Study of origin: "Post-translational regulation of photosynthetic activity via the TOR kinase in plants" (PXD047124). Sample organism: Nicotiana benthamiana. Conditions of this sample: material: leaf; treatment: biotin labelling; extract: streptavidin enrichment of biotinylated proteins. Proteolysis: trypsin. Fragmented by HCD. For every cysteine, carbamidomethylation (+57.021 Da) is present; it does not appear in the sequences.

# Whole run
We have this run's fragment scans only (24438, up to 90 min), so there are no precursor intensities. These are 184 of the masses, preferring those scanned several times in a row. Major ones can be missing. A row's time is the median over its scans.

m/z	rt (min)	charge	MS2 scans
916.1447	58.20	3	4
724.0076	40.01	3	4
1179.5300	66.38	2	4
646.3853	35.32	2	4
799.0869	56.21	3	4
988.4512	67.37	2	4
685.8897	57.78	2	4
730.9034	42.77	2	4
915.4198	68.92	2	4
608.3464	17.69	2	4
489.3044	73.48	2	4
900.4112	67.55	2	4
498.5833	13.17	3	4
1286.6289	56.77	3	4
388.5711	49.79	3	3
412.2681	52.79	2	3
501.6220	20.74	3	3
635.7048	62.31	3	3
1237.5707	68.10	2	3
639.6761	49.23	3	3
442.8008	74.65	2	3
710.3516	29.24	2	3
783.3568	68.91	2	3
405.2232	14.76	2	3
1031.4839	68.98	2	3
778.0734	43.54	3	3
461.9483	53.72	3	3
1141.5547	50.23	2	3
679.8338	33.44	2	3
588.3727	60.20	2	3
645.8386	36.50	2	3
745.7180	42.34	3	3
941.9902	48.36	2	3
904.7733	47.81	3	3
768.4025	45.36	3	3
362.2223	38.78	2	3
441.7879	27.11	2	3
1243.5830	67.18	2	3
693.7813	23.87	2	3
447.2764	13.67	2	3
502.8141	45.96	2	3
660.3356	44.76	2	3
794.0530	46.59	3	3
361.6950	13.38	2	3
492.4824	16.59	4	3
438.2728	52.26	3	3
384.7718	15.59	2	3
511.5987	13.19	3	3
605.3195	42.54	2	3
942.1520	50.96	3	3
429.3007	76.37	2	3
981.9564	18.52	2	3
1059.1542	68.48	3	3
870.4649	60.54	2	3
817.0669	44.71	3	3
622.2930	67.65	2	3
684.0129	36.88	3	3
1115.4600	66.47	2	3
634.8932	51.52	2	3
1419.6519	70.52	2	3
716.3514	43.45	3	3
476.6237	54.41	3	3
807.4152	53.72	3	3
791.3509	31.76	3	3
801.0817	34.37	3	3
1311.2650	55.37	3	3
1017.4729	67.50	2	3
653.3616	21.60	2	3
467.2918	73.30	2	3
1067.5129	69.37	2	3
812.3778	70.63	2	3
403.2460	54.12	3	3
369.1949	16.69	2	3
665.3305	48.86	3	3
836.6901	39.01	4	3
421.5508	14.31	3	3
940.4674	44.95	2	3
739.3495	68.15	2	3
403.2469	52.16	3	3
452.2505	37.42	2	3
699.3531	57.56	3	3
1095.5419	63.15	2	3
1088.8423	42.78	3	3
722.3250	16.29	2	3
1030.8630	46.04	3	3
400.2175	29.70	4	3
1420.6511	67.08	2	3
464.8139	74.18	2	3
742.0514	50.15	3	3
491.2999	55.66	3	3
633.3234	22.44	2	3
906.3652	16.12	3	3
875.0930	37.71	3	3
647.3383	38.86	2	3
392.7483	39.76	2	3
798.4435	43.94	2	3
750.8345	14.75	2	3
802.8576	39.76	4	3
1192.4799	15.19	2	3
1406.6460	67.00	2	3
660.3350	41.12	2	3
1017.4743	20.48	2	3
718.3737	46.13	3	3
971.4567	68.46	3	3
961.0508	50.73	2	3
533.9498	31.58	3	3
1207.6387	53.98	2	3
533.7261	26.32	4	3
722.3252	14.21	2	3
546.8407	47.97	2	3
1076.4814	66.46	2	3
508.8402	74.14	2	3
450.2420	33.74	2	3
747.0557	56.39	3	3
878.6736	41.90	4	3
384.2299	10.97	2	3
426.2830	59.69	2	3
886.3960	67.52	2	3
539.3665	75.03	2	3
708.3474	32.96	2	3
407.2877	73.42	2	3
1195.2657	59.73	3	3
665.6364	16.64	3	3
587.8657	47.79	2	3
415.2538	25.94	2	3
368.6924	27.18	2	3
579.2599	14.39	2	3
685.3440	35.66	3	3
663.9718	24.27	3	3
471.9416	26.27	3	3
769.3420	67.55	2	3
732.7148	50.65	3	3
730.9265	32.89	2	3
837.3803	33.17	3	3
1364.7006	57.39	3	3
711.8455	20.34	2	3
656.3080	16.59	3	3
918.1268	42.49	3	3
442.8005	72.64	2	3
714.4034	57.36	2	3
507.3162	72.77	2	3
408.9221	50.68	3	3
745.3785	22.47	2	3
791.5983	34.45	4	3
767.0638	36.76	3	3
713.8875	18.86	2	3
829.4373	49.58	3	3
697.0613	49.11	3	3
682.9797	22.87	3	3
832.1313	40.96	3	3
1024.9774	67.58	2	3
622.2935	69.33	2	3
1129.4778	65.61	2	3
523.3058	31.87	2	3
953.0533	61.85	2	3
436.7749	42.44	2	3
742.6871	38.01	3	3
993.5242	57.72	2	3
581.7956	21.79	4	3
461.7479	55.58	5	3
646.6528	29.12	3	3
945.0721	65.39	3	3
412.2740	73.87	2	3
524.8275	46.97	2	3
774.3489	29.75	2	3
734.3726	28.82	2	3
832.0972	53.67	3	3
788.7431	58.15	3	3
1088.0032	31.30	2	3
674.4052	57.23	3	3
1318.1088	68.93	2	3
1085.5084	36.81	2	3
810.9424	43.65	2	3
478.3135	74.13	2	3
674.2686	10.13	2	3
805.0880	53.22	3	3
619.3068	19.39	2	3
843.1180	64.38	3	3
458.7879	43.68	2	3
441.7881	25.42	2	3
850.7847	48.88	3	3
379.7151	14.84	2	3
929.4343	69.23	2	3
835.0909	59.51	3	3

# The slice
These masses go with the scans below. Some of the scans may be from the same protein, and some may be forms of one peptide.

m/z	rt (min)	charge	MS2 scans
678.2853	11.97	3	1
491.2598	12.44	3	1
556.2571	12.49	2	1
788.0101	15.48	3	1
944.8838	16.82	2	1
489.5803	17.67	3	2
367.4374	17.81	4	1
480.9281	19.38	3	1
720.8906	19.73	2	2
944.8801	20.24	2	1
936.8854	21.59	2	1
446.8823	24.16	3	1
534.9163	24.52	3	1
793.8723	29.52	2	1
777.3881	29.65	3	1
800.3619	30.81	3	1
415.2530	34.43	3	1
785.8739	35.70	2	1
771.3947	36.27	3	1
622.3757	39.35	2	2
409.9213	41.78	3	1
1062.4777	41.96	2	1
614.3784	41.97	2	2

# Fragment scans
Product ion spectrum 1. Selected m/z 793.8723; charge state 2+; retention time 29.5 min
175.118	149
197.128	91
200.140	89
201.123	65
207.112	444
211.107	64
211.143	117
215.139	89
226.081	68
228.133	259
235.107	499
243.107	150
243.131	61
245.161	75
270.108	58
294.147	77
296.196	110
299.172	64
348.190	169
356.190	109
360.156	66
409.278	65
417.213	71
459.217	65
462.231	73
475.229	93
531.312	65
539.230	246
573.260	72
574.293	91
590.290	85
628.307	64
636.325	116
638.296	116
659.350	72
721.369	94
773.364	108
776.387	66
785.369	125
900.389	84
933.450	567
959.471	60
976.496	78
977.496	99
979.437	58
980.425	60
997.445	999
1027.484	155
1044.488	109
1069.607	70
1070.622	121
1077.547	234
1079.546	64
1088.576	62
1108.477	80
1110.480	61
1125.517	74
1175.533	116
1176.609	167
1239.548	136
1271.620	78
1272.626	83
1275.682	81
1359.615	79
Fragment assignments: 200.140: internal LN-CO; 207.112: a2; 228.133: internal LN; 235.107: b2; 243.107: internal NQ; 294.147: y2; 348.190: b3; 356.190: internal LNQ; 360.156: internal PDF; 462.231: b4; 475.229: y4-CH4SO; 539.230: y4; 573.260: b5-NH3; 590.290: b5; 638.296: y5; 721.369: y6-CH4SO; 785.369: y6; 900.389: y7; 933.450: y8-CH4SO; 979.437: y8-H2O; 980.425: y8-NH3; 997.445: y8; 1108.477: y9-NH3; 1239.548: y10
Assignment: AYLNQPDFVNMM[Oxidation]K, probability 90%; or AYLNQPDFVNM[Oxidation]MK, probability 5%
From: Hsp70-Hsp90 organizing protein 3-like (LOC107764535, A0AC58TQY0, Nicotiana tabacum)

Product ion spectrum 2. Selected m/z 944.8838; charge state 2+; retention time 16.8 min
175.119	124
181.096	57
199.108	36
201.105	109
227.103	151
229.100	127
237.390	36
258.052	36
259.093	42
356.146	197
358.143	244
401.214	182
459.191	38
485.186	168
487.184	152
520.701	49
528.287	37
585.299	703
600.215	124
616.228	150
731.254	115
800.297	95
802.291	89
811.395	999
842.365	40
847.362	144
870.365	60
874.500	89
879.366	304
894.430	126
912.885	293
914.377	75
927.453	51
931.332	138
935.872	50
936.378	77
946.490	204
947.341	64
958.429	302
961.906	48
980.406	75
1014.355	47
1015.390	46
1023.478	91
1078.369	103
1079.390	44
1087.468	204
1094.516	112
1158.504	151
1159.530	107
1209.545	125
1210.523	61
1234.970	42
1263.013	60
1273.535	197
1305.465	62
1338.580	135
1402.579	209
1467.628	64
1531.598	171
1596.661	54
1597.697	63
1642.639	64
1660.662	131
Fragment assignments: 175.119: y1; 199.108: internal PE-CO; 201.105: a2; 227.103: internal PE; 229.100: b2; 259.093: internal EE; 356.146: internal PEE; 358.143: b3; 401.214: y3; 459.191: a4; 485.186: internal PEEE; 487.184: b4; 585.299: y5; 600.215: internal PEEED; 616.228: b5; 731.254: b6; 802.291: b7; 811.395: y7; 847.362: y15-CH4SO(2+); 879.366: y15(2+); 894.430: y8-CH4SO; 912.885: p-CH4SO(2+); 931.332: b8; 935.872: p-H2O(2+); 936.378: p-H2O(2+) iso1; 958.429: y8; 1023.478: y9-CH4SO; 1078.369: b9; 1087.468: y9; 1094.516: y10-CH4SO; 1158.504: y10; 1273.535: y11; 1338.580: y12-CH4SO; 1402.579: y12; 1467.628: y13-CH4SO; 1596.661: y14-CH4SO; 1642.639: y14-H2O; 1660.662: y14
Assignment: MPEEEDAEM[Oxidation]PEPSPER, probability 99%
From: Hsp70-Hsp90 organizing protein 3-like (LOC107764535, A0AC58TQY0, Nicotiana tabacum)

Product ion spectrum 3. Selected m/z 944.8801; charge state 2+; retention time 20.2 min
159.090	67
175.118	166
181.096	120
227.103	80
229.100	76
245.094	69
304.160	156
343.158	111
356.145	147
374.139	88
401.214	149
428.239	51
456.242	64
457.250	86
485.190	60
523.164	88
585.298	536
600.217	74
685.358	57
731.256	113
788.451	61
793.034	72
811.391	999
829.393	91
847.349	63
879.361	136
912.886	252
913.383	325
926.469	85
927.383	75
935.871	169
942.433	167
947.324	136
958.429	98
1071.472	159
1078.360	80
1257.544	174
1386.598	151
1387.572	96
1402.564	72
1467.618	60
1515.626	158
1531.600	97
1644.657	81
The same precursor as scan 2, but 3 min later. A modification may sit on another residue here, which would move the fragments between the two sites. Shared peaks include that scan's b9, y1, y3, y5 and y7.
Fragment assignments: 175.118: y1; 181.096: b2-CH4SO; 227.103: internal PE; 229.100: internal MP; 245.094: b2; 304.160: y2; 356.145: internal PEE; 374.139: b3; 401.214: y3; 485.190: internal PEEE; 585.298: y5; 600.217: internal PEEED; 811.391: y7; 912.886: p-CH4SO(2+); 913.383: p-CH4SO(2+) iso1; 935.871: p-H2O(2+); 942.433: y8; 947.324: b8; 1071.472: y9; 1078.360: b9; 1257.544: y11; 1386.598: y12; 1515.626: y13; 1644.657: y14
Assignment: M[Oxidation]PEEEDAEMPEPSPER, probability 98%
From: Hsp70-Hsp90 organizing protein 3-like (LOC107764535, A0AC58TQY0, Nicotiana tabacum)

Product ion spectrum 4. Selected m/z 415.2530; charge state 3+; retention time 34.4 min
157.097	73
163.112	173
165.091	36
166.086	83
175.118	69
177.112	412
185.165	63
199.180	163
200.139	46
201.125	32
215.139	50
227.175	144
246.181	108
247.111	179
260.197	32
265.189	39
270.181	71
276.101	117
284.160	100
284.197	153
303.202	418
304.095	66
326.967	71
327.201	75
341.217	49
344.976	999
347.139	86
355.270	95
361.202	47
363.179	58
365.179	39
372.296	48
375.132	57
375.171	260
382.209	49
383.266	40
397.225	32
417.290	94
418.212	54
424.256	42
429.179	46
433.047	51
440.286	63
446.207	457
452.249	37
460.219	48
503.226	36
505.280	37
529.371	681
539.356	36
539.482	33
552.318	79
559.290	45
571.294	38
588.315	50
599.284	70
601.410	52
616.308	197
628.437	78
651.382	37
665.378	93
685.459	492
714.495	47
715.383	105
Fragment assignments: 157.097: internal GV; 199.180: internal LL-CO; 227.175: internal LL; 246.181: y2; 247.111: b2; 265.189: y5(2+); 270.181: internal LGV; 276.101: internal M[Oxidation]Q; 284.197: internal LLG; 303.202: y3; 341.217: internal ALGV; 347.139: internal M[Oxidation]QA; 375.171: b3; 382.209: b4-CH4SO; 383.266: internal LGVL; 418.212: a4; 429.179: b4-NH3; 446.207: b4; 460.219: internal M[Oxidation]QAL; 529.371: y5; 559.290: b5; 588.315: a6; 599.284: b6-NH3; 616.308: b6; 628.437: y6; 651.382: b7-CH4SO; 685.459: y7; 715.383: b7
Assignment: VM[Oxidation]QALGVLLGVK, probability 99%
From: a variant or close relative of Hsp70-Hsp90 organizing protein 3-like (LOC107764535, A0AC58TQY0, Nicotiana tabacum)

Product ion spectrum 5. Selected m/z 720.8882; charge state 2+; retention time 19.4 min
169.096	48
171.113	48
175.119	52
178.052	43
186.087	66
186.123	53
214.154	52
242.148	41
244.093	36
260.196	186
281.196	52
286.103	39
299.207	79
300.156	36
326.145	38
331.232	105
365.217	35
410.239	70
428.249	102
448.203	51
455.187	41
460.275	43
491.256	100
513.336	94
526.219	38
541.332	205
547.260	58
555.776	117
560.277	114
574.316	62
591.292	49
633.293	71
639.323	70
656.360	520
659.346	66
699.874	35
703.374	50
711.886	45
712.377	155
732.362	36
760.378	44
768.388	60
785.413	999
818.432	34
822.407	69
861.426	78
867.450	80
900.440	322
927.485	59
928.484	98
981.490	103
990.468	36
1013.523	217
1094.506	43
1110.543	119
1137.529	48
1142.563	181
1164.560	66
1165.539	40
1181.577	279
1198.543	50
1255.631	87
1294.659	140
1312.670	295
Fragment assignments: 169.096: b2-NH3; 171.113: internal GL; 186.123: b2; 244.093: internal NE; 260.196: y2; 281.196: b3-H2O; 299.207: b3; 300.156: internal GLE; 326.145: internal PNN; 331.232: y3; 410.239: b4-H2O; 428.249: b4; 455.187: internal PNNE; 460.275: y4; 491.256: b9(2+); 513.336: a5; 541.332: b5; 547.260: b10-NH3(2+); 555.776: b10(2+); 574.316: y5; 591.292: b11(2+); 656.360: b6; 711.886: p-H2O(2+); 712.377: p-NH3(2+); 768.388: y7-NH3; 785.413: y7; 867.450: b8; 900.440: y8; 981.490: b9; 1013.523: y9; 1110.543: b10; 1142.563: y10; 1164.560: b11-NH3; 1181.577: b11; 1294.659: b12; 1312.670: y12
Assignment: KGLEIDPNNEALK, probability 99%
From: Hsp70-Hsp90 organizing protein 3-like (LOC107764535, A0AC58TQY0, Nicotiana tabacum)

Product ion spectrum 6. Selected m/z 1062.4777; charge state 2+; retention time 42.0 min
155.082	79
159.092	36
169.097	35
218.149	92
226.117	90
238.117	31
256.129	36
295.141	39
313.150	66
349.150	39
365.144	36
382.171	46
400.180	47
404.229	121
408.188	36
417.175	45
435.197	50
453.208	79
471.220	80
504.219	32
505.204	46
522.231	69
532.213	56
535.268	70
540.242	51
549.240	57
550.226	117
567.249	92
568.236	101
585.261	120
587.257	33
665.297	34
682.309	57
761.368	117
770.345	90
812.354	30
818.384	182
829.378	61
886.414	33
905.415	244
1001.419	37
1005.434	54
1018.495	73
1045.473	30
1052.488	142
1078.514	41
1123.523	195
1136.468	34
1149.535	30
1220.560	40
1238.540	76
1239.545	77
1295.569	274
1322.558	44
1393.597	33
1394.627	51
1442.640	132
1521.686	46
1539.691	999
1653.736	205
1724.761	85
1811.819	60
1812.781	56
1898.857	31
Fragment assignments: 155.082: b2; 159.092: immonium W; 169.097: internal PA; 218.149: y2; 226.117: b3; 238.117: internal PAS-H2O; 256.129: internal PAS; 295.141: b4-H2O; 313.150: b4; 382.171: b5-H2O; 400.180: b5; 404.229: y3; 417.175: internal PFGD; 453.208: b6-H2O; 471.220: b6; 535.268: y4; 567.249: b7-H2O; 568.236: b7-NH3; 585.261: b7; 665.297: b8-NH3; 682.309: b8; 761.368: y6; 770.345: y14(2+); 812.354: b9-NH3; 818.384: y7; 829.378: b9; 886.414: b10; 905.415: y8; 1001.419: b11; 1052.488: y9; 1123.523: y10; 1220.560: y11-H2O; 1238.540: y11; 1239.545: y11 iso1; 1295.569: y12; 1442.640: y13; 1521.686: y14-H2O; 1539.691: y14; 1653.736: y15; 1724.761: y16; 1811.819: y17; 1898.857: y18
Assignment: GPASSANPFGDAFSGPEMWAK, probability 99%
From: Hsp70-Hsp90 organizing protein 3-like (LOC107764535, A0AC58TQY0, Nicotiana tabacum)

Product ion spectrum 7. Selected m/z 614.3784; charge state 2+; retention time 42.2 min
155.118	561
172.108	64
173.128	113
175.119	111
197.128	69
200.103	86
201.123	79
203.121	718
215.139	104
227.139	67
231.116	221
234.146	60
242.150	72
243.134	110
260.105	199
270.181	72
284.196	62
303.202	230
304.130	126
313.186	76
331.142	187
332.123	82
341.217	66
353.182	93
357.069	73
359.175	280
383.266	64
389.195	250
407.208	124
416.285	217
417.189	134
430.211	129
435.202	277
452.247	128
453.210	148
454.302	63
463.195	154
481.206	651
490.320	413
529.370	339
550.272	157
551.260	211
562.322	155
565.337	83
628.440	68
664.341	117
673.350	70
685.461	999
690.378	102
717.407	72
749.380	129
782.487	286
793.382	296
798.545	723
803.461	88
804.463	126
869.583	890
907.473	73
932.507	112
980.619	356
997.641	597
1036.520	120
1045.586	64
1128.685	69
Against scan 4, this peptide measures about 15.99 Da lighter. The peaks in common include scan 4's y3, y5, y6 and y7. Moved by the same mass: that scan's b2 to 231.116, b3 to 359.175, b4 to 430.211.
Fragment assignments: 172.108: internal QA-CO; 200.103: internal QA; 203.121: a2; 231.116: b2; 242.150: internal ALG; 260.105: internal MQ; 270.181: internal LGV; 284.196: internal LLG; 303.202: y3; 313.186: internal QAL; 331.142: internal MQA; 341.217: internal ALGV; 359.175: b3; 383.266: internal LGVL; 416.285: y4; 430.211: b4; 529.370: y5; 628.440: y6; 685.461: y7; 798.545: y8; 869.583: y9; 980.619: y10-NH3; 997.641: y10; 1128.685: y11
Assignment: VMQALGVLLGVK, probability 99%
From: a variant or close relative of Hsp70-Hsp90 organizing protein 3-like (LOC107764535, A0AC58TQY0, Nicotiana tabacum)

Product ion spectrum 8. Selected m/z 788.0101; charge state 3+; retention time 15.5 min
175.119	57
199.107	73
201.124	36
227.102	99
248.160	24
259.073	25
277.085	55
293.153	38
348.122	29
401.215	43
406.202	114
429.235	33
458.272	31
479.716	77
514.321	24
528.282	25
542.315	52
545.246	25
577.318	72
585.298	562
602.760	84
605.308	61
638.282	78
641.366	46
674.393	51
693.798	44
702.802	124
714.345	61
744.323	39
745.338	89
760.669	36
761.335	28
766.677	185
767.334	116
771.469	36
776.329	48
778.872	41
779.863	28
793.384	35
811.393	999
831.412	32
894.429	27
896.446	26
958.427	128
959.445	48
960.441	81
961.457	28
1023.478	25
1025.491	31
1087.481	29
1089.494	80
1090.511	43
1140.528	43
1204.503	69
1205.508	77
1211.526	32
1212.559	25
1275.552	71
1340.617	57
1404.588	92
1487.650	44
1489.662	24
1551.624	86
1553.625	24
Compared with scan 2, this peptide measures about 473.26 Da heavier. The peaks in common include scan 2's y1, y3, y5, y7, y8 and y9. Moved by the same mass: that scan's b3 to 831.412 (b7 here), b4 to 960.441 (b8 here), b5 to 1089.494 (b9 here), b6 to 1204.503 (b10 here), b7 to 1275.552 (b11 here).
Fragment assignments: 175.119: y1; 199.107: internal PE-CO; 201.124: b2; 227.102: internal PE; 259.073: internal EM[Oxidation]-H2O; 277.085: internal EM[Oxidation]; 293.153: y5(2+); 348.122: internal AEM[Oxidation]; 401.215: y3; 406.202: y7(2+); 458.272: b4; 479.716: y8(2+); 545.246: b9(2+); 585.298: y5; 602.760: b10(2+); 605.308: b5; 638.282: b11(2+); 693.798: b12-H2O(2+); 702.802: b12(2+); 714.345: y6; 766.677: p-CH4SO(3+); 776.329: b13(2+); 793.384: y7-H2O; 811.393: y7; 831.412: b7; 894.429: y8-CH4SO; 896.446: b8-CH4SO; 958.427: y8; 960.441: b8; 1023.478: y9-CH4SO; 1025.491: b9-CH4SO; 1087.481: y9; 1089.494: b9; 1204.503: b10; 1205.508: b10 iso1; 1275.552: b11; 1404.588: b12; 1551.624: b13
Assignment: LSTRM[Oxidation]PEEEDAEM[Oxidation]PEPSPER, probability 99%
From: Hsp70-Hsp90 organizing protein 3-like (LOC107764535, A0AC58TQY0, Nicotiana tabacum)

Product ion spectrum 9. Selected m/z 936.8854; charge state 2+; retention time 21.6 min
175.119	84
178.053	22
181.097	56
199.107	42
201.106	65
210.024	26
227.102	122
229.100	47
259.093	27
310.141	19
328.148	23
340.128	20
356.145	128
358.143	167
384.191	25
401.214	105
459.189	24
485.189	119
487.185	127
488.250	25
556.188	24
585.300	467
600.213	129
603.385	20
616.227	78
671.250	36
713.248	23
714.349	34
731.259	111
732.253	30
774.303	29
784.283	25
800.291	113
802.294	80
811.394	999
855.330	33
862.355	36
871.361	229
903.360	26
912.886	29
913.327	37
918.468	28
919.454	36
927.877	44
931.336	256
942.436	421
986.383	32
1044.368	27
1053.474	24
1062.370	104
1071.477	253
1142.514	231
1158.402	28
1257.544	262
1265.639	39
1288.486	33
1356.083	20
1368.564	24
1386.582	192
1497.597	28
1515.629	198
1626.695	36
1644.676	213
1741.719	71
Compared with scan 3, this peptide measures about 15.99 Da lighter. Shared peaks include scan 3's y5, y7, y8, y9, y11, y12, y13 and y14. Shifted by that mass: that scan's b2 to 229.100, b3 to 358.143, b8 to 931.336, b9 to 1062.370.
Fragment assignments: 175.119: y1; 199.107: internal PE-CO; 201.106: a2; 227.102: internal PE; 229.100: b2; 259.093: internal EE; 340.128: b3-H2O; 356.145: internal PEE; 358.143: b3; 384.191: y3-NH3; 401.214: y3; 459.189: a4; 485.189: internal PEEE; 487.185: b4; 488.250: y4; 585.300: y5; 600.213: internal PEEED; 616.227: b5; 671.250: internal PEEEDA; 713.248: b6-H2O; 714.349: y6; 731.259: b6; 774.303: a7; 784.283: b7-H2O; 802.294: b7; 811.394: y7; 862.355: y15-H2O(2+); 871.361: y15(2+); 913.327: b8-H2O; 927.877: p-H2O(2+); 931.336: b8; 942.436: y8; 1044.368: b9-H2O; 1053.474: y9-H2O; 1062.370: b9; 1071.477: y9; 1142.514: y10; 1257.544: y11; 1368.564: y12-H2O; 1386.582: y12; 1515.629: y13; 1644.676: y14; 1741.719: y15
Assignment: MPEEEDAEMPEPSPER, probability 99%
From: Hsp70-Hsp90 organizing protein 3-like (LOC107764535, A0AC58TQY0, Nicotiana tabacum)

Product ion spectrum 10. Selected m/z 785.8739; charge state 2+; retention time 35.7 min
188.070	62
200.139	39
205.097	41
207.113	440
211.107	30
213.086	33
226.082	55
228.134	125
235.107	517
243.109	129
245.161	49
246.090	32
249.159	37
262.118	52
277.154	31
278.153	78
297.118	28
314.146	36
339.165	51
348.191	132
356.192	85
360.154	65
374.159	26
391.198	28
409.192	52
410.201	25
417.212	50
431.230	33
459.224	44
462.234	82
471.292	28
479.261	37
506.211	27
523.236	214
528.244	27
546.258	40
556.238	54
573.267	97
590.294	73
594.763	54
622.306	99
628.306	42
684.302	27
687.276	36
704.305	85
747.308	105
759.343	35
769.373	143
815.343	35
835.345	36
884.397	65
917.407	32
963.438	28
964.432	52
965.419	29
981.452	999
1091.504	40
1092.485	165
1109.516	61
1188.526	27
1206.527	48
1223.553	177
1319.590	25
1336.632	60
Against scan 1, the neutral mass is about 16.00 Da lighter. Recurring here: scan 1's b2, b3, b4 and b5. Shifted by that mass: that scan's y2 to 278.153, y4 to 523.236, y5 to 622.306, y6 to 769.373, y7 to 884.397.
Fragment assignments: 200.139: internal LN-CO; 207.113: a2; 213.086: internal PD; 228.134: internal LN; 235.107: b2; 243.109: internal NQ; 246.090: internal NM; 249.159: internal YL-CO; 277.154: internal YL; 278.153: y2; 348.191: b3; 356.192: internal LNQ; 360.154: internal PDF; 391.198: internal YLN; 409.192: y3; 459.224: internal PDFV; 462.234: b4; 506.211: y4-NH3; 523.236: y4; 546.258: y9-H2O(2+); 573.267: b5-NH3; 590.294: b5; 622.306: y5; 704.305: internal PDFVNM; 769.373: y6; 884.397: y7; 963.438: y8-H2O; 964.432: y8-NH3; 981.452: y8; 1091.504: y9-H2O; 1092.485: y9-NH3; 1109.516: y9; 1206.527: y10-NH3; 1223.553: y10; 1336.632: y11
Assignment: AYLNQPDFVNMMK, probability 99%
From: Hsp70-Hsp90 organizing protein 3-like (LOC107764535, A0AC58TQY0, Nicotiana tabacum)

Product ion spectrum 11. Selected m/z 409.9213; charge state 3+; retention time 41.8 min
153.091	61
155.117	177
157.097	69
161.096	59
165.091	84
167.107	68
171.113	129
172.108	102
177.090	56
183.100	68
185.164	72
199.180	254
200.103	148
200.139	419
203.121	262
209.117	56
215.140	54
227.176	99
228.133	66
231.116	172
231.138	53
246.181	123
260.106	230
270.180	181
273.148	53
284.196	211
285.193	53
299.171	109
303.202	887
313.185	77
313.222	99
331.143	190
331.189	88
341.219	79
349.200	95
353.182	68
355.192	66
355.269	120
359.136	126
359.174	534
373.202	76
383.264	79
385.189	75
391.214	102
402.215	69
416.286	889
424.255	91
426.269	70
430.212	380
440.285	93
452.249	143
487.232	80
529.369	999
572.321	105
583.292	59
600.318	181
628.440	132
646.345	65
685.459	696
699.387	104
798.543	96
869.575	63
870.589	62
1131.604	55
Same neutral mass as scan 7, in a different charge state and at about the same time. Shared peaks include scan 7's b4, y3, y4, y5, y6, y7, y8 and y9.
Fragment assignments: 157.097: internal GV; 171.113: internal LG; 172.108: internal QA-CO; 199.180: internal LL-CO; 200.103: internal QA; 203.121: a2; 227.176: internal LL; 231.116: b2; 246.181: y2; 260.106: internal MQ; 270.180: internal LGV; 284.196: internal LLG; 285.193: y3-H2O; 303.202: y3; 313.185: internal QAL; 331.143: internal MQA; 341.219: internal ALGV; 359.174: b3; 383.264: internal LGVL; 402.215: a4; 416.286: y4; 430.212: b4; 529.369: y5; 572.321: a6; 583.292: b6-NH3; 600.318: b6; 628.440: y6; 685.459: y7; 699.387: b7; 798.543: y8; 869.575: y9
Assignment: VMQALGVLLGVK, probability 99%
From: a variant or close relative of Hsp70-Hsp90 organizing protein 3-like (LOC107764535, A0AC58TQY0, Nicotiana tabacum)

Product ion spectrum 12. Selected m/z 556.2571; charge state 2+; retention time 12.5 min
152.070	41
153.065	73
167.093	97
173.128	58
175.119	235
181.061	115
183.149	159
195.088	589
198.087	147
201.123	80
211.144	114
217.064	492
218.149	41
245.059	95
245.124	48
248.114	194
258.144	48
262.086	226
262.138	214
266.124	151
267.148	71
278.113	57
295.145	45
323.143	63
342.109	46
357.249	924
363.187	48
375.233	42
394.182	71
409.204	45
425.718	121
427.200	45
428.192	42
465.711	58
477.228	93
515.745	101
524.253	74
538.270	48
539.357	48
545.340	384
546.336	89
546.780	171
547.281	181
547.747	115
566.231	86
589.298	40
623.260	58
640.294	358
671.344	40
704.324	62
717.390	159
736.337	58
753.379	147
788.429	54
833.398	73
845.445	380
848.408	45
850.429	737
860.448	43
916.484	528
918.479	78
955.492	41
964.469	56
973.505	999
Fragment assignments: 198.087: b2-CH4SO; 245.059: b2-NH3; 262.086: b2; 262.138: y2; 342.109: b3-NH3; 363.187: y3; 425.718: y7(2+); 477.228: y4; 547.747: p-NH3(2+); 589.298: internal PIYNT; 623.260: y5-NH3; 640.294: y5; 704.324: internal PIYNTD; 753.379: y6; 833.398: y7-NH3; 850.429: y7; 964.469: y8
Assignment: M[Oxidation]NPIYNTDK, probability 99%
From: Glucosamine inositolphosphorylceramide transferase 1 (LOC104235082, A0A1U7XBP3, Nicotiana sylvestris)

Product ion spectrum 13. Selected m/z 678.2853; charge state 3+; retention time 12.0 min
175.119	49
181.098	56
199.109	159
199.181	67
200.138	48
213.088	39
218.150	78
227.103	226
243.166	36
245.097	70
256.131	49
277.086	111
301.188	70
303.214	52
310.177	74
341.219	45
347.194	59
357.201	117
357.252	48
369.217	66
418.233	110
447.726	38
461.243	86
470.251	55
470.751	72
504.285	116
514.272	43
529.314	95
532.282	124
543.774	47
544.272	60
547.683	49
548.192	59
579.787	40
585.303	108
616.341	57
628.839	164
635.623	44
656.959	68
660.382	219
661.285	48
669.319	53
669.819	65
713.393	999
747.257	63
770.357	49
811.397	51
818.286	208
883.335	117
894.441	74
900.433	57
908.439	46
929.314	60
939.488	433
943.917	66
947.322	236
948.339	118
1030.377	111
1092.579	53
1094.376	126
Fragment assignments: 181.098: b2-CH4SO; 199.109: internal PE-CO; 227.103: internal PE; 245.097: b2; 277.086: internal EM[Oxidation]; 303.214: y2; 357.201: y6(2+); 461.243: y8-H2O(2+); 470.251: y8(2+); 529.314: y4; 543.774: y9(2+); 544.272: y9(2+) iso1; 616.341: y5; 656.959: p-CH4SO(3+); 713.393: y6; 747.257: b6; 818.286: b7; 883.335: b8-CH4SO; 929.314: b8-H2O; 939.488: y8; 947.322: b8; 1094.376: b9
Assignment: M[Oxidation]PEEEDAEM[Oxidation]PEPSPERK, probability 99%
From: Hsp70-Hsp90 organizing protein 3-like (LOC107764535, A0AC58TQY0, Nicotiana tabacum)

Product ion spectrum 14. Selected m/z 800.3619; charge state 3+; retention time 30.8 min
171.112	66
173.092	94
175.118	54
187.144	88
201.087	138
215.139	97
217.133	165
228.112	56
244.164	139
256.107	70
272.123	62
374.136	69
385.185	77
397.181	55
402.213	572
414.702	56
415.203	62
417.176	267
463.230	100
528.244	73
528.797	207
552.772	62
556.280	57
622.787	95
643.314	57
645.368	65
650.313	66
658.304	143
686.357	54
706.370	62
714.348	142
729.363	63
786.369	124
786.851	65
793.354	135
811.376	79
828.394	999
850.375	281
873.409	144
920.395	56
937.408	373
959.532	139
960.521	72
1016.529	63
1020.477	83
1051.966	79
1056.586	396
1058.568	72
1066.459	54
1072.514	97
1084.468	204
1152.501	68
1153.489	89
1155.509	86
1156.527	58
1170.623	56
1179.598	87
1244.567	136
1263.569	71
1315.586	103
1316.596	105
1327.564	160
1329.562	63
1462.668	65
Fragment assignments: 374.136: internal PEM[Oxidation]; 397.181: y6(2+); 402.213: y3-H2O; 414.702: b9(2+); 417.176: y7-NH3(2+); 463.230: b10(2+); 528.244: b11-NH3(2+); 556.280: b6; 622.787: b13(2+); 643.314: b7; 658.304: b14(2+); 686.357: a8; 714.348: b8; 793.354: y6; 811.376: b9-NH3; 828.394: b9; 850.375: y7; 873.409: y8-CH4SO; 920.395: y8-NH3; 937.408: y8; 1020.477: y9-CH4SO; 1066.459: y9-H2O; 1072.514: b11; 1084.468: y9; 1155.509: y10; 1156.527: y22(2+); 1244.567: b13; 1263.569: y12-CH4SO; 1315.586: b14; 1316.596: b14 iso1; 1327.564: y12; 1462.668: b15
Assignment: SRGPASSANPFGDAFSGPEM[Oxidation]W[Oxidation]AK, probability 65%; or SRGPASSANPFGDAFSGP[Oxidation]EM[Oxidation]WAK, probability 5%; or other, probability 30%
From: Hsp70-Hsp90 organizing protein 3-like (LOC107764535, A0AC58TQY0, Nicotiana tabacum), if the peptide is right

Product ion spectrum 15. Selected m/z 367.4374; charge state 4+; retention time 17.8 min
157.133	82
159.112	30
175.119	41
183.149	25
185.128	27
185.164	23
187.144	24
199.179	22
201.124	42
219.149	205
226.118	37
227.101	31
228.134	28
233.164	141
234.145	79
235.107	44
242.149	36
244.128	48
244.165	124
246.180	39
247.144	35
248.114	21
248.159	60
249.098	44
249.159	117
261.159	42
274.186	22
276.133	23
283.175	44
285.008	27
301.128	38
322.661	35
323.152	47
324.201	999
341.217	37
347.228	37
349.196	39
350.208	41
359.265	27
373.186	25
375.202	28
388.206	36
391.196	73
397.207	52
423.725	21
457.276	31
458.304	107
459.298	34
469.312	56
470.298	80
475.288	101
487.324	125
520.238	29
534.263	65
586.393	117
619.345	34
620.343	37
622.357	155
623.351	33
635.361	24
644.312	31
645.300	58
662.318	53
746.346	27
Fragment assignments: 226.118: b2-H2O; 227.101: b2-NH3; 234.145: y2; 244.128: b2; 322.661: y5-H2O(2+); 323.152: y5-NH3(2+); 373.186: b3-H2O; 388.206: y6(2+); 391.196: b3; 397.207: y3; 423.725: y7(2+); 520.238: b4; 534.263: y4; 644.312: y5-H2O; 645.300: y5-NH3; 662.318: y5
Assignment: KDFETAIQHYSK, probability 99%
From: Hsp70-Hsp90 organizing protein 3-like (LOC107764535, A0AC58TQY0, Nicotiana tabacum)

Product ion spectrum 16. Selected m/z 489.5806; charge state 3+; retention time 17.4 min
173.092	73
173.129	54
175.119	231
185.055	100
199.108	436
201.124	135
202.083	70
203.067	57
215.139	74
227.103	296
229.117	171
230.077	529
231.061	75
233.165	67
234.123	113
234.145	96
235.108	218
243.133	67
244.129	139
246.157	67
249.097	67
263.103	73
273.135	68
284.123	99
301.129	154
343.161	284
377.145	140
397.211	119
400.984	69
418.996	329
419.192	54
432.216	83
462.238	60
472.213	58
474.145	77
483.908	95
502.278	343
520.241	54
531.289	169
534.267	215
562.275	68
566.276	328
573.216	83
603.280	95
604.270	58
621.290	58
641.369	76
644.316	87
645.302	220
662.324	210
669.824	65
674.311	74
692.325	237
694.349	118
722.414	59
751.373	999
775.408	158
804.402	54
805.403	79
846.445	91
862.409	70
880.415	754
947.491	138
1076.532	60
Same neutral mass as scan 15, in a different charge state and at about the same time. Recurring here: scan 15's b2, b4, y2, y3, y4 and y5.
Fragment assignments: 199.108: y3(2+); 227.103: b2-NH3; 234.145: y2; 244.129: b2; 397.211: y3; 483.908: p-NH3(3+); 520.241: b4; 534.267: y4; 603.280: b5-H2O; 604.270: b5-NH3; 621.290: b5; 644.316: y5-H2O; 645.302: y5-NH3; 662.324: y5; 669.824: y11(2+); 674.311: b6-H2O; 692.325: b6; 775.408: y6; 805.403: b7; 846.445: y7; 947.491: y8; 1076.532: y9
Assignment: KDFETAIQHYSK, probability 99%
From: Hsp70-Hsp90 organizing protein 3-like (LOC107764535, A0AC58TQY0, Nicotiana tabacum)

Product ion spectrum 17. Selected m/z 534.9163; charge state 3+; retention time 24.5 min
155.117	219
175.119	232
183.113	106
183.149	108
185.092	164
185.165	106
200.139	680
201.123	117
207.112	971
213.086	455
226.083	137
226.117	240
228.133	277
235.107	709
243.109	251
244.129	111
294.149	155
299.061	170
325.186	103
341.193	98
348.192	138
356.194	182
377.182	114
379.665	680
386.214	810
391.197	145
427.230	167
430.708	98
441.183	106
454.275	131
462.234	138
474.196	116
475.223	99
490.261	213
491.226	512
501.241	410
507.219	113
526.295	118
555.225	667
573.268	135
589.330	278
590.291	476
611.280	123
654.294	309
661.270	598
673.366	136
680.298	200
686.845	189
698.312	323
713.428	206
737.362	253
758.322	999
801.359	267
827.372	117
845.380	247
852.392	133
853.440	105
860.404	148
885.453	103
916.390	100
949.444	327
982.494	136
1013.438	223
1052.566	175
Compared with scan 1, this peptide measures about 16.00 Da heavier. Shared peaks include that scan's b2, b3, b4, b5 and y2. Shifted by that mass: scan 1's y4 to 555.225, y5 to 654.294, y6 to 801.359, y7 to 916.390, y8 to 1013.438.
Fragment assignments: 207.112: a2; 235.107: b2; 294.149: y2; 348.192: b3; 356.194: internal LNQ; 377.182: y3-CH4SO; 441.183: y3; 462.234: b4; 475.223: y8-CH4SO(2+); 491.226: y4-CH4SO; 507.219: y8(2+); 555.225: y4; 573.268: b5-NH3; 590.291: b5; 654.294: y5; 737.362: y6-CH4SO; 801.359: y6; 852.392: y7-CH4SO; 916.390: y7; 949.444: b8; 1013.438: y8
Assignment: AYLNQPDFVNM[Oxidation]M[Oxidation]K, probability 99%
From: Hsp70-Hsp90 organizing protein 3-like (LOC107764535, A0AC58TQY0, Nicotiana tabacum)
Apparently also in the isolation window: KDFGYSFPCDGPGR [z=3] - 175.119: y1; 244.129: b2; 386.214: y4; 391.197: b3; 501.241: y5; 611.280: b5; 661.270: y6; 698.312: b6; 758.322: y7; 845.380: b7

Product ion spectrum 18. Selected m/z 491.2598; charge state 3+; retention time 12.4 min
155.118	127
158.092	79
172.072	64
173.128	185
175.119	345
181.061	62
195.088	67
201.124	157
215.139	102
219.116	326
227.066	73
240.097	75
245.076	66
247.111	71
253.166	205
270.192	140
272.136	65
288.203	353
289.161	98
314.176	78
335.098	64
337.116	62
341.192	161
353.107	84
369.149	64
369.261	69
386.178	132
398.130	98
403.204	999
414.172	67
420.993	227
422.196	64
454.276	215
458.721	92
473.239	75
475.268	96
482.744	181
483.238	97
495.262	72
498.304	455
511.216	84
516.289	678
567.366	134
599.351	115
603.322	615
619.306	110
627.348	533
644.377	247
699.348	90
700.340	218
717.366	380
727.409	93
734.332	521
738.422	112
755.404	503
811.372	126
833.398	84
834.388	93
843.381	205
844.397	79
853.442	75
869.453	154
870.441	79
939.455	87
Fragment assignments: 158.092: y1-NH3; 173.128: internal SL-CO; 175.119: y1; 201.124: internal SL; 253.166: b2-NH3; 270.192: b2; 272.136: y2-NH3; 289.161: y2; 314.176: b5(2+); 369.261: b3; 386.178: y3-NH3; 403.204: y3; 498.304: b4; 516.289: y4; 599.351: a5; 603.322: y5; 627.348: b5; 699.348: y6-H2O; 700.340: y6-NH3; 717.366: y6; 727.409: a6; 755.404: b6; 869.453: b7; 939.455: b8-NH3
Assignment: IRVEEQNSLNNR, probability 99%
From: Glucosamine inositolphosphorylceramide transferase 1 (LOC104235082, A0A1U7XBP3, Nicotiana sylvestris)

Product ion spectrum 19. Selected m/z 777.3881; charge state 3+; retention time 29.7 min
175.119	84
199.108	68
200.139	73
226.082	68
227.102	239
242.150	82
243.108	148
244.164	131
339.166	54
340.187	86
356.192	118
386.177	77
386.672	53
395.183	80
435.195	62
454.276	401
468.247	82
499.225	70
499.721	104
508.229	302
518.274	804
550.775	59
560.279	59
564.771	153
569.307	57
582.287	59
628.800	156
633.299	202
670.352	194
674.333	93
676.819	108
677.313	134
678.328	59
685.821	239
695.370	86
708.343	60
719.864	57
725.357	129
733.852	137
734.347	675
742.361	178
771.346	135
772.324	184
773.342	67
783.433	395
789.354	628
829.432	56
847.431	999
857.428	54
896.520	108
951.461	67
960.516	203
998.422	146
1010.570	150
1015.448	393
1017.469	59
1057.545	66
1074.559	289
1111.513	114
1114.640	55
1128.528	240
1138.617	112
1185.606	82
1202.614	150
Fragment assignments: 175.119: y1; 199.108: internal PE-CO; 200.139: internal AK; 227.102: internal PE; 242.150: internal IQ; 243.108: internal QN; 340.187: internal PEI; 356.192: internal IQN; 386.177: b7-H2O(2+); 395.183: b7(2+); 435.195: b8-NH3(2+); 454.276: y4-CH4SO; 468.247: internal PEIQ; 499.225: b9-H2O(2+); 508.229: b9(2+); 518.274: y4; 564.771: b10(2+); 582.287: internal PEIQN; 628.800: b11(2+); 633.299: y5; 670.352: y6-CH4SO; 674.333: b6; 676.819: b12-H2O(2+); 677.313: b12-NH3(2+); 685.821: b12(2+); 695.370: internal PEIQNI; 725.357: b7-CH4SO; 733.852: b13-NH3(2+); 734.347: y6; 742.361: b13(2+); 771.346: b7-H2O; 772.324: b7-NH3; 783.433: y7-CH4SO; 789.354: b7; 847.431: y7; 896.520: y8-CH4SO; 960.516: y8; 998.422: b9-NH3; 1015.448: b9; 1074.559: y9; 1111.513: b10-NH3; 1128.528: b10; 1138.617: y10-CH4SO; 1202.614: y10
Assignment: QAKAM[Oxidation]QDPEIQNILTDPVM[Oxidation]R, probability 99%
From: a variant or close relative of Hsp70-Hsp90 organizing protein 3-like (LOC107764535, A0AC58TQY0, Nicotiana tabacum)

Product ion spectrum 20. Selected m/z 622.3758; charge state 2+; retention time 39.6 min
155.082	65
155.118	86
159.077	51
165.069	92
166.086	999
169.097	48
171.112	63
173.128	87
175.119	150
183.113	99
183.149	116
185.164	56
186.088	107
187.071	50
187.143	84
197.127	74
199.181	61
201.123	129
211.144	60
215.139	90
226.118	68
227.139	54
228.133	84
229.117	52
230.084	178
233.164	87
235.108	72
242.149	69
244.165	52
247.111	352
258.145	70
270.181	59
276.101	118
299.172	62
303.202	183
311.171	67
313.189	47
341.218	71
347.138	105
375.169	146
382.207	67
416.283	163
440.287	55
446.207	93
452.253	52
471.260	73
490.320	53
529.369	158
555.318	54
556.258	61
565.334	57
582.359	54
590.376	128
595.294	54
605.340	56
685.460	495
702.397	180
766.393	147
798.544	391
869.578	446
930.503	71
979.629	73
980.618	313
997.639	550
Same neutral mass as scan 4, at another charge, but 5 min later. The peaks in common include scan 4's b2, b3, b4, y3, y5 and y7.
Fragment assignments: 183.113: b2-CH4SO; 242.149: internal ALG; 247.111: b2; 270.181: internal LGV; 303.202: y3; 311.171: b3-CH4SO; 313.189: internal QAL; 341.218: internal ALGV; 347.138: internal M[Oxidation]QA; 375.169: b3; 382.207: b4-CH4SO; 416.283: y4; 446.207: b4; 529.369: y5; 590.376: p-CH4SO(2+); 685.460: y7; 798.544: y8; 869.578: y9; 980.618: y10-NH3; 997.639: y10
Assignment: VM[Oxidation]QALGVLLGVK, probability 99%
From: a variant or close relative of Hsp70-Hsp90 organizing protein 3-like (LOC107764535, A0AC58TQY0, Nicotiana tabacum)

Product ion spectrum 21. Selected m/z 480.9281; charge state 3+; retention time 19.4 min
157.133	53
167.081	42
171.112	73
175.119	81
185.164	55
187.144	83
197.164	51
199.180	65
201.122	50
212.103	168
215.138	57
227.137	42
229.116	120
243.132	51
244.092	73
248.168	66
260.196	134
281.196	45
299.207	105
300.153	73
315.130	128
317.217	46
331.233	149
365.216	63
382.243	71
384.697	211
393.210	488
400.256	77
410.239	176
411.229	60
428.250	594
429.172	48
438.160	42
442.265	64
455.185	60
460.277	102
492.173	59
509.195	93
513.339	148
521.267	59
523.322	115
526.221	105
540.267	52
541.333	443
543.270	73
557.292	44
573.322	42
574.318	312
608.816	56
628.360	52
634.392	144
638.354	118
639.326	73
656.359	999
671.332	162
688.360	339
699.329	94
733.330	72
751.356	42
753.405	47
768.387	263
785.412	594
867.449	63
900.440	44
The same neutral mass as scan 5, at another charge and at about the same time. Shared peaks include scan 5's b6, b8, y2, y3, y4, y5, y7 and y8.
Fragment assignments: 171.112: internal GL; 201.122: internal ID-CO; 212.103: internal PN; 215.138: internal LE-CO; 229.116: internal ID; 243.132: internal LE; 244.092: internal NE; 260.196: y2; 281.196: b3-H2O; 299.207: b3; 300.153: internal GLE; 315.130: internal NEA; 331.233: y3; 384.697: y7-NH3(2+); 393.210: y7(2+); 400.256: a4; 410.239: b4-H2O; 428.250: b4; 429.172: internal NNEA; 442.265: y4-H2O; 455.185: internal PNNE; 460.277: y4; 513.339: a5; 523.322: b5-H2O; 526.221: internal PNNEA; 541.333: b5; 557.292: y5-NH3; 574.318: y5; 628.360: a6; 638.354: b6-H2O; 656.359: b6; 671.332: y6-NH3; 688.360: y6; 753.405: b7; 768.387: y7-NH3; 785.412: y7; 867.449: b8; 900.440: y8
Assignment: KGLEIDPNNEALK, probability 99%
From: Hsp70-Hsp90 organizing protein 3-like (LOC107764535, A0AC58TQY0, Nicotiana tabacum)

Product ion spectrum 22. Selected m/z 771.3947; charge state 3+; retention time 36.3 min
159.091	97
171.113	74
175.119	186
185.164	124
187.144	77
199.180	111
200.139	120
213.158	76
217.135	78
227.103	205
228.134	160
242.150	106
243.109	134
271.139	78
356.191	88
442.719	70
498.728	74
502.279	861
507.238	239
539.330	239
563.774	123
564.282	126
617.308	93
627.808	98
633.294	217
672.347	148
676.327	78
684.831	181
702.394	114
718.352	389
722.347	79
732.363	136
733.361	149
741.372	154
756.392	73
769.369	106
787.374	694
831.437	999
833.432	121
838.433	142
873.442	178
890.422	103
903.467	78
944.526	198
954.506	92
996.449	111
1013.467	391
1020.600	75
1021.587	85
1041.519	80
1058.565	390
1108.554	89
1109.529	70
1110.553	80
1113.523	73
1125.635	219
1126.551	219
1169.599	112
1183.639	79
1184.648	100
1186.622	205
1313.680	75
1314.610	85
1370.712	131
Fragment assignments: 175.119: y1; 200.139: internal NI-CO; 227.103: internal PE; 228.134: internal NI; 242.150: internal IQ; 243.109: internal QN; 356.191: internal IQN; 442.719: b8(2+); 498.728: b9-NH3(2+); 502.279: y4; 507.238: b9(2+); 563.774: b10(2+); 617.308: y5; 627.808: b11(2+); 672.347: b6; 684.831: b12(2+); 718.352: y6; 732.363: b13-H2O(2+); 741.372: b13(2+); 769.369: b7-H2O; 787.374: b7; 831.437: y7; 944.526: y8; 996.449: b9-NH3; 1013.467: b9; 1058.565: y9; 1108.554: b10-H2O; 1109.529: b10-NH3; 1126.551: b10; 1169.599: y10-NH3; 1186.622: y10
Assignment: QAK[Methyl]AMQDPEIQNILTDPVMR, probability 60%; or QAKAMQD[Methyl]PEIQNILTDPVMR, probability 25%; or other, probability 15%
From: a variant or close relative of Hsp70-Hsp90 organizing protein 3-like (LOC107764535, A0AC58TQY0, Nicotiana tabacum)

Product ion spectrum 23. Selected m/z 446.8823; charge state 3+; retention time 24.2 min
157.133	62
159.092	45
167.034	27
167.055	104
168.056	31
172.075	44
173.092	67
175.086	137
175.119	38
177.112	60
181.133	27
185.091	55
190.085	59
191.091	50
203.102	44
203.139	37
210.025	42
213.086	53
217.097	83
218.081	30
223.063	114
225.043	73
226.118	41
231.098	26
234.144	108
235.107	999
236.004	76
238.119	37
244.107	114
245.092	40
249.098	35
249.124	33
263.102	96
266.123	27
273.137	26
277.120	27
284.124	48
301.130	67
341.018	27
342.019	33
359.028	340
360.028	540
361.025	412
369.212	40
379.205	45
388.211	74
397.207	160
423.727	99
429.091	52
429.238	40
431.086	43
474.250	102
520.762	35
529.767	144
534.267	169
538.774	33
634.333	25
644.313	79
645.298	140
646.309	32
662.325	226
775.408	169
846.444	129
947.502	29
Compared with scan 16, the neutral mass is about 128.09 Da lighter. Recurring here: scan 16's y2, y3, y4, y5, y6 and y7.
Fragment assignments: 173.092: internal TA; 203.102: internal ET-CO; 213.086: internal ET-H2O; 231.098: internal ET; 234.144: y2; 235.107: a2; 245.092: b2-H2O; 249.124: internal FE-CO; 263.102: b2; 266.123: internal QH; 277.120: internal FE; 301.130: internal HY; 388.211: y6(2+); 397.207: y3; 423.727: y7(2+); 474.250: y8(2+); 529.767: y9-H2O(2+); 534.267: y4; 538.774: y9(2+); 644.313: y5-H2O; 645.298: y5-NH3; 662.325: y5; 775.408: y6; 846.444: y7
Assignment: DFETAIQHYSK, probability 99%
From: Hsp70-Hsp90 organizing protein 3-like (LOC107764535, A0AC58TQY0, Nicotiana tabacum)

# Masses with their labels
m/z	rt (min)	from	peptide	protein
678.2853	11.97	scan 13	M[Oxidation]PEEEDAEM[Oxidation]PEPSPERK	Hsp70-Hsp90 organizing protein 3-like (A0AC58TQY0)
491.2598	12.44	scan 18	IRVEEQNSLNNR	Glucosamine inositolphosphorylceramide transferase 1 (A0A1U7XBP3)
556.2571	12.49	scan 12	M[Oxidation]NPIYNTDK	Glucosamine inositolphosphorylceramide transferase 1 (A0A1U7XBP3)
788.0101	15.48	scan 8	LSTRM[Oxidation]PEEEDAEM[Oxidation]PEPSPER	Hsp70-Hsp90 organizing protein 3-like (A0AC58TQY0)
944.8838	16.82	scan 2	MPEEEDAEM[Oxidation]PEPSPER	Hsp70-Hsp90 organizing protein 3-like (A0AC58TQY0)
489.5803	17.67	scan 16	KDFETAIQHYSK	Hsp70-Hsp90 organizing protein 3-like (A0AC58TQY0)
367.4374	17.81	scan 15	KDFETAIQHYSK	Hsp70-Hsp90 organizing protein 3-like (A0AC58TQY0)
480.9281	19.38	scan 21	KGLEIDPNNEALK	Hsp70-Hsp90 organizing protein 3-like (A0AC58TQY0)
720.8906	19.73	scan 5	KGLEIDPNNEALK	Hsp70-Hsp90 organizing protein 3-like (A0AC58TQY0)
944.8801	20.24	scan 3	M[Oxidation]PEEEDAEMPEPSPER	Hsp70-Hsp90 organizing protein 3-like (A0AC58TQY0)
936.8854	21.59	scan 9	MPEEEDAEMPEPSPER	Hsp70-Hsp90 organizing protein 3-like (A0AC58TQY0)
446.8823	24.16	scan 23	DFETAIQHYSK	Hsp70-Hsp90 organizing protein 3-like (A0AC58TQY0)
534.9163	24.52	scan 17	AYLNQPDFVNM[Oxidation]M[Oxidation]K	Hsp70-Hsp90 organizing protein 3-like (A0AC58TQY0)
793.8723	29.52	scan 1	AYLNQPDFVNMM[Oxidation]K (site uncertain)	Hsp70-Hsp90 organizing protein 3-like (A0AC58TQY0)
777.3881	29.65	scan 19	QAKAM[Oxidation]QDPEIQNILTDPVM[Oxidation]R	a variant or close relative of Hsp70-Hsp90 organizing protein 3-like (A0AC58TQY0)
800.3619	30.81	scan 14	SRGPASSANPFGDAFSGPEM[Oxidation]W[Oxidation]AK (uncertain)	Hsp70-Hsp90 organizing protein 3-like (A0AC58TQY0), if the peptide is right
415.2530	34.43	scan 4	VM[Oxidation]QALGVLLGVK	a variant or close relative of Hsp70-Hsp90 organizing protein 3-like (A0AC58TQY0)
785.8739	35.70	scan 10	AYLNQPDFVNMMK	Hsp70-Hsp90 organizing protein 3-like (A0AC58TQY0)
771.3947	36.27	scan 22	QAK[Methyl]AMQDPEIQNILTDPVMR (site uncertain)	a variant or close relative of Hsp70-Hsp90 organizing protein 3-like (A0AC58TQY0)
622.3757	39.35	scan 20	VM[Oxidation]QALGVLLGVK	a variant or close relative of Hsp70-Hsp90 organizing protein 3-like (A0AC58TQY0)
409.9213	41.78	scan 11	VMQALGVLLGVK	a variant or close relative of Hsp70-Hsp90 organizing protein 3-like (A0AC58TQY0)
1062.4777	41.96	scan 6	GPASSANPFGDAFSGPEMWAK	Hsp70-Hsp90 organizing protein 3-like (A0AC58TQY0)
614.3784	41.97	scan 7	VMQALGVLLGVK	a variant or close relative of Hsp70-Hsp90 organizing protein 3-like (A0AC58TQY0)

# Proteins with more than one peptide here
- Scans 1, 2, 3, 4, 5, 6, 7, 8, 9, 10, 11, 13, 15, 16, 17, 19, 20, 21, 22 and 23: 10 peptides of Hsp70-Hsp90 organizing protein 3-like (LOC107764535, A0AC58TQY0, Nicotiana tabacum) or of its close relatives. Scan 14 may belong here too.
- Scans 12 and 18: 2 peptides of Glucosamine inositolphosphorylceramide transferase 1 (LOC104235082, A0A1U7XBP3, Nicotiana sylvestris). These scans cover residues 299-307 and 583-594 of its 776 residues.